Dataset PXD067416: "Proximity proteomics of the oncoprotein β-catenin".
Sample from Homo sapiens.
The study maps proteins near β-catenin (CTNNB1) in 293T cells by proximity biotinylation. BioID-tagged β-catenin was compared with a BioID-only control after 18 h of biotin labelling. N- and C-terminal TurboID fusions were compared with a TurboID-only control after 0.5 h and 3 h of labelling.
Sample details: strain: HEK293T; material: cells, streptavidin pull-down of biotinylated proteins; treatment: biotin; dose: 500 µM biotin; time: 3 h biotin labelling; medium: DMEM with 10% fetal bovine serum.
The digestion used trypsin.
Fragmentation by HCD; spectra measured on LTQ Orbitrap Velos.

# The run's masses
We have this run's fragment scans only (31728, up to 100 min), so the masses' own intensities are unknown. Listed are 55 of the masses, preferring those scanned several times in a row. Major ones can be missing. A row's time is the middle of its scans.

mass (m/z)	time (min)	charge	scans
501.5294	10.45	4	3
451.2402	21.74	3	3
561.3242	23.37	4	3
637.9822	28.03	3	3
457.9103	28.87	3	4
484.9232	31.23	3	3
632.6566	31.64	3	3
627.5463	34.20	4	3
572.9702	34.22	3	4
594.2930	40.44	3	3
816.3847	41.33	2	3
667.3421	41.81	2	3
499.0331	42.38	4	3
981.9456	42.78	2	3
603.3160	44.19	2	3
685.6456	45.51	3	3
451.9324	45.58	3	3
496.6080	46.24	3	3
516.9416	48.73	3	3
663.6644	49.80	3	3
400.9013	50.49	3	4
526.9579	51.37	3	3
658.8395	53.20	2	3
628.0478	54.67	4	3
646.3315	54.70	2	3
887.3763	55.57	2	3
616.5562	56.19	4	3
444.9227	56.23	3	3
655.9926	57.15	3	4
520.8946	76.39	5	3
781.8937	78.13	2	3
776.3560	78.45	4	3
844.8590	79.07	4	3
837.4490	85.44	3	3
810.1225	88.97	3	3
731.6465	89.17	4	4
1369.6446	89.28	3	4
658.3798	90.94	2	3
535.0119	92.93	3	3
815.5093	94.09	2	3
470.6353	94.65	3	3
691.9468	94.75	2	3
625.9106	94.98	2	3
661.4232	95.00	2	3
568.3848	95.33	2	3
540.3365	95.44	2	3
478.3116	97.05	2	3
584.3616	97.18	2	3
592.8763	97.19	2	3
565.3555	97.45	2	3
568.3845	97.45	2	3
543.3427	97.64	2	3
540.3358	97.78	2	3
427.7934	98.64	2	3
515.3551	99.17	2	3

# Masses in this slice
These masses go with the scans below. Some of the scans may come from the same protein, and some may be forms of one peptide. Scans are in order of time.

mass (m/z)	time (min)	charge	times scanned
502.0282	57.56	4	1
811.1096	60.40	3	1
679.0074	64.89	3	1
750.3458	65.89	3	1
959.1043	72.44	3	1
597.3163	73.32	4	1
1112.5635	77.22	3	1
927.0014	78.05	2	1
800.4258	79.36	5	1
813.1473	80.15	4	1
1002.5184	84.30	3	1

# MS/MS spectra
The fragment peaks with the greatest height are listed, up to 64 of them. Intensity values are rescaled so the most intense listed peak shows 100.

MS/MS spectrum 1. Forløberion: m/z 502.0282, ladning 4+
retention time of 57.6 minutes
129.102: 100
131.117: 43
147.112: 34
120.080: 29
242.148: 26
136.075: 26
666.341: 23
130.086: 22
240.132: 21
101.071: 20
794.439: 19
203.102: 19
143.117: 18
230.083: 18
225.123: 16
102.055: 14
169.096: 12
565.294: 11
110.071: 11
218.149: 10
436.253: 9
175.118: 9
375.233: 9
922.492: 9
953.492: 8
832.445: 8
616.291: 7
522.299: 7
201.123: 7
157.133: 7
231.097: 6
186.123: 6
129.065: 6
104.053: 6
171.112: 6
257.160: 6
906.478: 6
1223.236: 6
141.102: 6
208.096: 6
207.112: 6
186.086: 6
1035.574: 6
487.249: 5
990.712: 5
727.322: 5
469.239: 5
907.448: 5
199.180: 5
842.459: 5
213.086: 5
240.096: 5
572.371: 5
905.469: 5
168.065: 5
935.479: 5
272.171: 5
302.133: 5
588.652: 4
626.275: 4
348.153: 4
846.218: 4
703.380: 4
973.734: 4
Matched peaks: 147.112 is y1, 218.149 is y2, 436.253 is y4, 565.294 is y5, 666.341 is y6, 794.439 is y7, 922.492 is y8, 1035.574 is y9, 703.380 is y12 2+, 588.652 is y15 3+, 242.148 is b2, 129.102 is y1-H2O, 130.086 is y1-NH3, 201.123 is y2-NH3, 905.469 is y8-NH3, 225.123 is b2-NH3, 953.492 is b8-NH3, 302.133 is int(TEA), 348.153 is int(EAF), 487.249 is int(QTEK), 101.071 is Q immonium, 102.055 is E immonium, 120.080 is F immonium
Candidates, best first:
1. LQTEKQELLQKTEAFAK | 99%
Source protein: General vesicular transport factor p115 (USO1, O60763)

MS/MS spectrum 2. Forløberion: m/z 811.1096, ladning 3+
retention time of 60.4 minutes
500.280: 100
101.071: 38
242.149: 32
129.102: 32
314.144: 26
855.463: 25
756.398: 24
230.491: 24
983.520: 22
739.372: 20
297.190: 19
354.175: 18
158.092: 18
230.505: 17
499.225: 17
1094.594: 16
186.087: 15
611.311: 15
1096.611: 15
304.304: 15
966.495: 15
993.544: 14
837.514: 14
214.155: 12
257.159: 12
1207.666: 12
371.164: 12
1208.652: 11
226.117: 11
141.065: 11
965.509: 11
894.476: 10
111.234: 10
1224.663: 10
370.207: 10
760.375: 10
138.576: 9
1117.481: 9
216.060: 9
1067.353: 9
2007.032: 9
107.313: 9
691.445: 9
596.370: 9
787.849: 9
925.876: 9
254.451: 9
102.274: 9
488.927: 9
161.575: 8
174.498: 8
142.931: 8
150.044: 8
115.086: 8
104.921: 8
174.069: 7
Matched peaks: 500.280 is y4, 756.398 is y6, 855.463 is y7, 983.520 is y8, 1096.611 is y9, 1224.663 is y10, 186.087 is b2, 314.144 is b3, 371.164 is b4, 499.225 is b5, 894.476 is b9, 993.544 is b10, 1094.594 is b11, 1207.666 is b12, 129.102 is y1-H2O, 257.159 is y2-H2O, 611.311 is y5-NH3, 739.372 is y6-NH3, 966.495 is y8-NH3, 158.092 is a2, 214.155 is int(IQ-CO), 226.117 is int(QP), 242.149 is int(IQ), 297.190 is int(PAK), 354.175 is int(QQP), 370.207 is int(QLQ), 596.370 is int(PAKVVT), 101.071 is Q immonium, 1208.652 is b12 isotope
Candidates, best first:
1. NAQGQPAKVVTIQLQVQQPQQK | 90%
Source protein: Chromodomain-helicase-DNA-binding protein 8 (CHD8, Q9HCK8)

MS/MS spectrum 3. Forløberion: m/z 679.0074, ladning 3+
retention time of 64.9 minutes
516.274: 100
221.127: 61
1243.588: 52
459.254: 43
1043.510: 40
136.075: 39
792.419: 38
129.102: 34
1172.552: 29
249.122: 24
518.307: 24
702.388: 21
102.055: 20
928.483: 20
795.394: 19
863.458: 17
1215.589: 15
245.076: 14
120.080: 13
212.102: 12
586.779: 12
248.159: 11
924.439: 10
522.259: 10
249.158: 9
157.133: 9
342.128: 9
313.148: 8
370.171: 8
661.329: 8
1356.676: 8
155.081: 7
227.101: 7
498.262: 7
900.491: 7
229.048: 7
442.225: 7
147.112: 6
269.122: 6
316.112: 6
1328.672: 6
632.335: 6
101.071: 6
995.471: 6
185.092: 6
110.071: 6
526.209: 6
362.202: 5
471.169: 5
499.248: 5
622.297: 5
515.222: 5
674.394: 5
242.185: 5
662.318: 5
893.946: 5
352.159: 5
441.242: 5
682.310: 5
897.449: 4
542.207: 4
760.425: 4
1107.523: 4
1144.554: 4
Matched peaks: 147.112 is y1, 248.159 is y2, 459.254 is y4, 516.274 is y5, 792.419 is y7, 863.458 is y8, 1107.523 is y10, 893.946 is y16 2+, 249.122 is b2, 362.202 is b3, 518.307 is b4, 702.388 is b6, 928.483 is b8, 1043.510 is b9, 522.259 is b9 2+, 1172.552 is b10, 586.779 is b10 2+, 1243.588 is b11, 622.297 is b11 2+, 1356.676 is b12, 129.102 is y1-H2O, 441.242 is y4-H2O, 442.225 is y4-NH3, 498.262 is y5-H2O, 499.248 is y5-NH3, 661.329 is y6-H2O, 221.127 is a2, 674.394 is a6, 900.491 is a8, 1144.554 is a10, 1215.589 is a11, 1328.672 is a12, 155.081 is int(GP), 185.092 is int(PS), 212.102 is int(PN), 227.101 is int(PE), 245.076 is int(ED), 269.122 is int(GPN), 313.148 is int(PNT), 316.112 is int(DEA), 342.128 is int(PED), 370.171 is int(GPNT), 471.169 is int(PEDE), 526.209 is int(PSPED), 542.207 is int(PEDEA), 102.055 is E immonium, 120.080 is F immonium, 136.075 is Y immonium
Candidates, best first:
1. TFLRPSPEDEAIYGPNTK | 99%
Source protein: Tight junction protein 2 (TJP2, Q9UDY2)

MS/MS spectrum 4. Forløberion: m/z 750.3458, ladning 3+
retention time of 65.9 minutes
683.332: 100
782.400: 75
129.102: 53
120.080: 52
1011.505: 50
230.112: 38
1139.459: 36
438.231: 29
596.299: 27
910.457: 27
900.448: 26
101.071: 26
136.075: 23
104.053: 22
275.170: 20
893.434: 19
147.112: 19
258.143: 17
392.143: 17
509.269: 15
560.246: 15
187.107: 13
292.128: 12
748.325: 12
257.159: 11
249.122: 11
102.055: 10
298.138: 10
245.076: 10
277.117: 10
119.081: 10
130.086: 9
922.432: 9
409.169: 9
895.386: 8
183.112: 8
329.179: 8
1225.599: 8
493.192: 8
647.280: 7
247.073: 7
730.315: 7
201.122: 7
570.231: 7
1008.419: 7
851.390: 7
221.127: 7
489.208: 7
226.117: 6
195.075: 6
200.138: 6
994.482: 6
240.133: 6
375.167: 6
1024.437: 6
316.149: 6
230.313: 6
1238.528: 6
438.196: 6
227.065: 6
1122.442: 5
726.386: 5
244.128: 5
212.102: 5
Matched peaks: 147.112 is y1, 275.170 is y2, 438.231 is y3, 509.269 is y4, 596.299 is y5, 683.332 is y6, 782.400 is y7, 910.457 is y8, 1011.505 is y9, 1225.599 is y11, 247.073 is b2, 375.167 is b3, 489.208 is b4, 560.246 is b5, 647.280 is b6, 748.325 is b7, 895.386 is b8, 1024.437 is b9, 1139.459 is b10, 570.231 is b10 2+, 1238.528 is b11, 129.102 is y1-H2O, 130.086 is y1-NH3, 257.159 is y2-H2O, 258.143 is y2-NH3, 893.434 is y8-NH3, 994.482 is y9-NH3, 730.315 is b7-H2O, 1122.442 is b10-NH3, 183.112 is int(VT-H2O), 187.107 is int(VS), 201.122 is int(VT), 212.102 is int(TQ-H2O), 221.127 is int(TF-CO), 227.065 is int(ED-H2O), 230.112 is int(TQ), 244.128 is int(DK), 245.076 is int(ED), 249.122 is int(TF), 277.117 is int(FE), 292.128 is int(YQ), 298.138 is int(DVT-H2O), 316.149 is int(DVT), 329.179 is int(VTQ), 392.143 is int(FED), 409.169 is int(SSAY), 493.192 is int(TFED), 101.071 is Q immonium, 102.055 is E immonium, 104.053 is M immonium, 120.080 is F immonium, 136.075 is Y immonium
Candidates, best first:
1. MDKNASTFEDVTQVSSAYQK | 99%
Source protein: Src substrate cortactin (CTTN, Q14247)

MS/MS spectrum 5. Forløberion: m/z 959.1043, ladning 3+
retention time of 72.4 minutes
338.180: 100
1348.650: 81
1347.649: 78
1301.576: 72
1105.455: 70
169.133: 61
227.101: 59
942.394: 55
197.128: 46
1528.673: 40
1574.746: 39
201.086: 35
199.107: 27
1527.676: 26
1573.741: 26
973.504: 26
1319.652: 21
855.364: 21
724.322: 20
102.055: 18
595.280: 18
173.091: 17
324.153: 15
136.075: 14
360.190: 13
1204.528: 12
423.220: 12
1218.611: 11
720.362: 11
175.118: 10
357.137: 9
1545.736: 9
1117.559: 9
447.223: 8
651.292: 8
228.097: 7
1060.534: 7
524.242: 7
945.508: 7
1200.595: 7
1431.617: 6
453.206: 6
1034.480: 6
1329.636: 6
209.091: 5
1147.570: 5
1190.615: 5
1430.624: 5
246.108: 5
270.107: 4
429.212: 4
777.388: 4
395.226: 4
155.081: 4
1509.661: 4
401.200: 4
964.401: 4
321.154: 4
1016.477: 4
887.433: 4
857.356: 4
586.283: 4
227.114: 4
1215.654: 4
Matched peaks: 175.118 is y1, 338.180 is y2, 453.206 is y3, 524.242 is y4, 595.280 is y5, 724.322 is y6, 855.364 is y7, 942.394 is y8, 1105.455 is y9, 1204.528 is y10, 1301.576 is y11, 651.292 is y11 2+, 1430.624 is y12, 1527.676 is y13, 201.086 is b2, 401.200 is b4, 720.362 is b6, 777.388 is b7, 973.504 is b9, 1060.534 is b10, 1117.559 is b11, 1218.611 is b12, 1347.649 is b13, 1573.741 is b15, 321.154 is y2-NH3, 1509.661 is y13-H2O, 429.212 is b8-NH3 2+, 1200.595 is b12-H2O, 1329.636 is b13-H2O, 173.091 is a2, 945.508 is a9, 1190.615 is a12, 1319.652 is a13, 1545.736 is a15, 155.081 is int(GP), 169.133 is int(PV-CO), 197.128 is int(PV), 199.107 is int(EP-CO), 209.091 is int(EP-H2O), 227.101 is int(EP), 228.097 is int(SGT-H2O), 246.108 is int(SGT), 324.153 is int(PEP), 360.190 is int(PVY), 423.220 is int(PEPV), 447.223 is int(PVYS), 586.283 is int(PEPVY), 102.055 is E immonium, 136.075 is Y immonium, 1348.650 is b13 isotope, 1431.617 is y12 isotope, 1528.673 is y13 isotope, 1574.746 is b15 isotope
Candidates, best first:
1. AELSYRGPVSGTEPEPVYSMEAADYR selected as M+1 | 90%
Source protein: Src substrate cortactin (CTTN, Q14247)

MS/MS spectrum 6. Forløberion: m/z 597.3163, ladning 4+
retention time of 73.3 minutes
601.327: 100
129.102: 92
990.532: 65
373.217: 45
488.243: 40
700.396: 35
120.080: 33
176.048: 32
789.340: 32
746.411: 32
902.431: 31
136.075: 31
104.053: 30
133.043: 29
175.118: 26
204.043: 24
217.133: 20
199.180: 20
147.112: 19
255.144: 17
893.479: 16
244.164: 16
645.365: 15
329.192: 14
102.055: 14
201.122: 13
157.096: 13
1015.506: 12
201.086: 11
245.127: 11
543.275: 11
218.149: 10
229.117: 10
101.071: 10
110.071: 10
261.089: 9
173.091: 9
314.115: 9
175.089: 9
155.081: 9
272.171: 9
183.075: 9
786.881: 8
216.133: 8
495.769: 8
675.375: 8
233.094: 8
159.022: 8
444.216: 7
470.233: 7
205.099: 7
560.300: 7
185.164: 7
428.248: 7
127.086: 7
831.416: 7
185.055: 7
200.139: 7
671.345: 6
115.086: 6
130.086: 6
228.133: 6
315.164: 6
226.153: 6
Matched peaks: 175.118 is y1, 272.171 is y2, 373.217 is y3, 488.243 is y4, 601.327 is y5, 700.396 is y6, 200.139 is b2, 315.164 is b3, 428.248 is b4, 543.275 is b5, 789.340 is b7, 902.431 is b8, 1015.506 is b9, 786.881 is b14 2+, 255.144 is y2-NH3, 470.233 is y4-H2O, 444.216 is int(NSKN), 104.053 is M immonium
Candidates, best first:
1. KADLDMDLLNSKNNLVIDTPR selected as M+1 | 90%
Source protein: Chromodomain-helicase-DNA-binding protein 8 (CHD8, Q9HCK8)

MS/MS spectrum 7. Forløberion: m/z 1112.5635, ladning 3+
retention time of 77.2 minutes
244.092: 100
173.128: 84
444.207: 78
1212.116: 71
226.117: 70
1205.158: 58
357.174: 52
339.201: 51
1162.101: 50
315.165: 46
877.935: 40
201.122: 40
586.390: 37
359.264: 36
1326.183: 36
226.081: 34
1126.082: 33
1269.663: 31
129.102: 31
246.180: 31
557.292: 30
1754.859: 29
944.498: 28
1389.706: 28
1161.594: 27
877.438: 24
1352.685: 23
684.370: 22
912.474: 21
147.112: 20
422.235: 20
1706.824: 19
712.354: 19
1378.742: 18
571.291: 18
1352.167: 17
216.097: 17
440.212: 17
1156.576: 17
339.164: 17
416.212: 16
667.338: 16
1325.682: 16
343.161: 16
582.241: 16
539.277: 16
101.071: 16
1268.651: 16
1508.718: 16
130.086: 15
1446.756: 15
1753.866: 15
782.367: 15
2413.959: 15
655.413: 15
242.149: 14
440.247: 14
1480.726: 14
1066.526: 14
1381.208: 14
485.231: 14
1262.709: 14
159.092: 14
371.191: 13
Matched peaks: 147.112 is y1, 246.180 is y2, 359.264 is y3, 586.390 is y5, 944.498 is y8, 1156.576 is y10, 1753.866 is y15, 877.438 is y15 2+, 1126.082 is y20 2+, 1161.594 is y21 2+, 1212.116 is y22 2+, 1268.651 is y23 2+, 1325.682 is y24 2+, 1389.706 is y25 2+, 201.122 is b2, 315.165 is b3, 444.207 is b4, 557.292 is b5, 912.474 is b8, 129.102 is y1-H2O, 130.086 is y1-NH3, 1381.208 is y25-NH3 2+, 539.277 is b5-H2O, 667.338 is b6-H2O, 782.367 is b7-NH3, 173.128 is a2, 416.212 is a4, 216.097 is int(NE-CO), 226.081 is int(NE-H2O), 242.149 is int(LQ), 244.092 is int(NE), 339.164 is int(NEL-H2O), 343.161 is int(VNE), 357.174 is int(NEL), 371.191 is int(ELQ), 485.231 is int(NELQ), 101.071 is Q immonium, 877.935 is y15 2+ isotope, 1162.101 is y21 2+ isotope, 1326.183 is y24 2+ isotope, 1754.859 is y15 isotope
Candidates, best first:
1. TVNELQNLTAAEVVVPRDQTPDENDQVIVK selected as M+1 | 90%
Source protein: Insulin-like growth factor 2 mRNA-binding protein 1 (IGF2BP1, Q9NZI8)

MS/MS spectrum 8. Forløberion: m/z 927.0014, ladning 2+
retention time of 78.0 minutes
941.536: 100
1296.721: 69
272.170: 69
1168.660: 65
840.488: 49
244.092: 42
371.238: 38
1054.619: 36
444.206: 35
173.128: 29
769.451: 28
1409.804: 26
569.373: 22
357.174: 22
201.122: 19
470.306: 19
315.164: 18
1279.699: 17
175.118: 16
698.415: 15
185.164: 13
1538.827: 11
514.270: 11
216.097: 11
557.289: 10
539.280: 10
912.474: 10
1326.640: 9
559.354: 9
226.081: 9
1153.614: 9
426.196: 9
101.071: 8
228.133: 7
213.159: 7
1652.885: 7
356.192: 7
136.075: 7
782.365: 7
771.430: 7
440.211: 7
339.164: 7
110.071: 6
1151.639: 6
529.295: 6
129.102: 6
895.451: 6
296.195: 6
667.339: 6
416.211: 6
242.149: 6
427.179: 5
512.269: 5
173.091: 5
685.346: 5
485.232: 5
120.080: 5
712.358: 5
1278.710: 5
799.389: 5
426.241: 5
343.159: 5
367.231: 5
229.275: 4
Matched peaks: 175.118 is y1, 272.170 is y2, 371.238 is y3, 470.306 is y4, 569.373 is y5, 698.415 is y6, 769.451 is y7, 840.488 is y8, 941.536 is y9, 1054.619 is y10, 1168.660 is y11, 1296.721 is y12, 1409.804 is y13, 1652.885 is y15, 201.122 is b2, 315.164 is b3, 444.206 is b4, 557.289 is b5, 685.346 is b6, 799.389 is b7, 912.474 is b8, 1151.639 is y11-NH3, 1278.710 is y12-H2O, 1279.699 is y12-NH3, 426.196 is b4-H2O, 427.179 is b4-NH3, 539.280 is b5-H2O, 667.339 is b6-H2O, 782.365 is b7-NH3, 895.451 is b8-NH3, 173.128 is a2, 416.211 is a4, 529.295 is a5, 173.091 is int(TA), 216.097 is int(NE-CO), 226.081 is int(NE-H2O), 228.133 is int(NL), 242.149 is int(LQ), 244.092 is int(NE), 296.195 is int(VVP), 339.164 is int(NEL-H2O), 343.159 is int(VNE), 356.192 is int(LQN), 357.174 is int(NEL), 485.232 is int(NELQ), 101.071 is Q immonium
Candidates, best first:
1. TVNELQNLTAAEVVVPR | 90%
Source protein: Insulin-like growth factor 2 mRNA-binding protein 1 (IGF2BP1, Q9NZI8)

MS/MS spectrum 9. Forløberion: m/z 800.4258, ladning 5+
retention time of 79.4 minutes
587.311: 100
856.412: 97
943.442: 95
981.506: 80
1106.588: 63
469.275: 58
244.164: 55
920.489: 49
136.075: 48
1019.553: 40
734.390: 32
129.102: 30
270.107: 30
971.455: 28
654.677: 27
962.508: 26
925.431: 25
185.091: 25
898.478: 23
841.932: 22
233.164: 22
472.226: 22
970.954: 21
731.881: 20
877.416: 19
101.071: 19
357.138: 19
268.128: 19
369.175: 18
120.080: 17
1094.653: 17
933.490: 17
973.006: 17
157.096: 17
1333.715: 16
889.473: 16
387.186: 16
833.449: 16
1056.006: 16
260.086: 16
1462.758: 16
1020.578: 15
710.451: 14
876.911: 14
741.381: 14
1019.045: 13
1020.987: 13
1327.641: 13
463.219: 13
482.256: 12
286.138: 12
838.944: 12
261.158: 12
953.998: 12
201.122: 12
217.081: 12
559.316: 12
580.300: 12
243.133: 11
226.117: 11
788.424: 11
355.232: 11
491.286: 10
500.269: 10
Matched peaks: 244.164 is y2, 469.275 is y4, 734.390 is y6, 920.489 is y8, 1019.553 is y9, 1106.588 is y10, 1333.715 is y12, 1462.758 is y13, 731.881 is y13 2+, 788.424 is y14 2+, 838.944 is y15 2+, 889.473 is y16 2+, 981.506 is y18 2+, 654.677 is y18 3+, 587.311 is b5, 741.381 is b7, 856.412 is b8, 943.442 is b9, 472.226 is b9 2+, 1327.641 is b13, 841.932 is b16 2+, 898.478 is b17 2+, 962.508 is b18 2+, 1019.045 is b19 2+, 129.102 is y1-H2O, 580.300 is y5-NH3, 973.006 is y18-NH3 2+, 925.431 is b9-H2O, 463.219 is b9-H2O 2+, 953.998 is b18-NH3 2+, 559.316 is a5, 157.096 is int(SP-CO), 185.091 is int(SP), 201.122 is int(TV), 217.081 is int(ES), 226.117 is int(QP), 243.133 is int(IE), 260.086 is int(GDS), 268.128 is int(STP-H2O), 270.107 is int(PGD), 286.138 is int(STP), 355.232 is int(LLQ), 357.138 is int(PGDS), 387.186 is int(PSTT), 500.269 is int(PSTTI), 101.071 is Q immonium
Candidates, best first:
1. LRESTPGDSPSTVNKLLQLPSTTIENISVSVHQPQPK | 99%
Source protein: Ubiquitin-associated protein 2 (UBAP2, Q5T6F2)

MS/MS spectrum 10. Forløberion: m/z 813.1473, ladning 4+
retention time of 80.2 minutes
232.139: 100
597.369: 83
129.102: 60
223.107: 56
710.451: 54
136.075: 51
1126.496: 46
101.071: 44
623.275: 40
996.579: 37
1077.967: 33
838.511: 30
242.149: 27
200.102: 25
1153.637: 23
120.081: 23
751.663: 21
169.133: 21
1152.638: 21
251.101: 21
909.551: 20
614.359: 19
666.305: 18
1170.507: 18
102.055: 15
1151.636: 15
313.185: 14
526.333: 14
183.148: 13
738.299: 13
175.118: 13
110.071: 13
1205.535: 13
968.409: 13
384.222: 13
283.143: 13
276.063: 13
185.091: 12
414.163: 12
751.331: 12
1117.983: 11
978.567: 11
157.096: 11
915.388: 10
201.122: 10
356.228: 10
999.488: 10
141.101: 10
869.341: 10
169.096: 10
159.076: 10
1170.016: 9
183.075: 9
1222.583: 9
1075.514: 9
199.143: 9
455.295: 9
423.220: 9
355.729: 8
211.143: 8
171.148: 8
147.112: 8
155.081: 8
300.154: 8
Matched peaks: 175.118 is y1, 232.139 is y2, 623.275 is y5, 738.299 is y6, 869.341 is y7, 968.409 is y8, 915.388 is y15 2+, 1077.967 is y18 2+, 1126.496 is y19 2+, 751.331 is y19 3+, 1170.016 is y20 2+, 1205.535 is y21 2+, 356.228 is b3, 455.295 is b4, 526.333 is b5, 597.369 is b6, 710.451 is b7, 355.729 is b7 2+, 838.511 is b8, 909.551 is b9, 996.579 is b10, 1117.983 is y19-NH3 2+, 211.143 is b2-NH3, 978.567 is b10-H2O, 157.096 is int(SP-CO), 159.076 is int(AS), 185.091 is int(SP), 200.102 is int(QA), 242.149 is int(LQ), 313.185 is int(ALQ), 384.222 is int(AALQ), 423.220 is int(PPLD), 666.305 is int(PPLDQD), 101.071 is Q immonium, 102.055 is E immonium, 120.081 is F immonium, 751.663 is y19 3+ isotope, 1170.507 is y20 2+ isotope
Candidates, best first:
1. KVQVAALQASPPLDQDDRAFEVMDEFDGR selected as M+2 | 99%
Source protein: Tight junction protein 2 (TJP2, Q9UDY2)

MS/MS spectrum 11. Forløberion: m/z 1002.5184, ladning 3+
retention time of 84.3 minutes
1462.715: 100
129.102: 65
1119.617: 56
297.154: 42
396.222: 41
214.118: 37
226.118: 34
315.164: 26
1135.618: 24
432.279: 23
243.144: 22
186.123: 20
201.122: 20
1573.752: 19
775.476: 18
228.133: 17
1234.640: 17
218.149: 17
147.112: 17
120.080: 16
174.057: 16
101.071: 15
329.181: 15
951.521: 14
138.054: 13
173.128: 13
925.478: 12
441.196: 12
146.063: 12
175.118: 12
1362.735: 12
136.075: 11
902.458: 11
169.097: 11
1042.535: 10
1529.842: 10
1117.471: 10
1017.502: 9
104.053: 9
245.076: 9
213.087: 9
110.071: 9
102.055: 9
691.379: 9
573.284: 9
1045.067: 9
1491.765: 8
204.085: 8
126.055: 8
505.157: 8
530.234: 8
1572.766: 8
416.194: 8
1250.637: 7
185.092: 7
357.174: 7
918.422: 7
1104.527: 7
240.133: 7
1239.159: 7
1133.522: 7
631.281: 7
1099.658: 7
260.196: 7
Matched peaks: 147.112 is y1, 218.149 is y2, 432.279 is y4, 951.521 is y8, 1119.617 is y10, 1234.640 is y11, 1362.735 is y12, 1491.765 is y13, 174.057 is b1, 416.194 is b3, 530.234 is b4, 631.281 is b5, 918.422 is b8, 1017.502 is b9, 1104.527 is b10, 129.102 is y1-H2O, 201.122 is y2-NH3, 1135.618 is y21-H2O 2+, 146.063 is a1, 101.071 is Q immonium, 102.055 is E immonium, 104.053 is M immonium, 120.080 is F immonium
Candidates, best first:
1. [Acetyl]-MNKNTSTVVSPSLLEKDPAFQMITIAK | 90%
Source protein: Syntaxin-binding protein 4 (STXBP4, Q6ZWJ1)

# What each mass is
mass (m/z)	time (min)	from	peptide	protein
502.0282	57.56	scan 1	LQTEKQELLQKTEAFAK	USO1
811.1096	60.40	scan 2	NAQGQPAKVVTIQLQVQQPQQK	CHD8
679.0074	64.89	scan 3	TFLRPSPEDEAIYGPNTK	TJP2
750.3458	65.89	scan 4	MDKNASTFEDVTQVSSAYQK	CTTN
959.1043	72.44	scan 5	AELSYRGPVSGTEPEPVYSMEAADYR selected as M+1	CTTN
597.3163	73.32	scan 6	KADLDMDLLNSKNNLVIDTPR selected as M+1	CHD8
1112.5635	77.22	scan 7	TVNELQNLTAAEVVVPRDQTPDENDQVIVK selected as M+1	IGF2BP1
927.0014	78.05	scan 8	TVNELQNLTAAEVVVPR	IGF2BP1
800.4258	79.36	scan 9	LRESTPGDSPSTVNKLLQLPSTTIENISVSVHQPQPK	UBAP2
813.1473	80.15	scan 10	KVQVAALQASPPLDQDDRAFEVMDEFDGR selected as M+2	TJP2
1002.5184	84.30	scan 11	[Acetyl]-MNKNTSTVVSPSLLEKDPAFQMITIAK	STXBP4

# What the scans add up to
- Scans 2 and 6: 2 peptides of Chromodomain-helicase-DNA-binding protein 8 (CHD8, Q9HCK8). These scans cover residues 329-350 and 1380-1400 of its 2581 residues.
- Scans 3 and 10: 2 peptides of Tight junction protein 2 (TJP2, Q9UDY2). These scans cover residues 121-149 and 494-511 of its 1190 residues.
- Scans 4 and 5: 2 peptides of Src substrate cortactin (CTTN, Q14247). These scans cover residues 317-336 and 429-454 of its 550 residues.
- Scans 7 and 8: 2 peptides of Insulin-like growth factor 2 mRNA-binding protein 1 (IGF2BP1, Q9NZI8). These scans cover residues 509-538 of its 577 residues.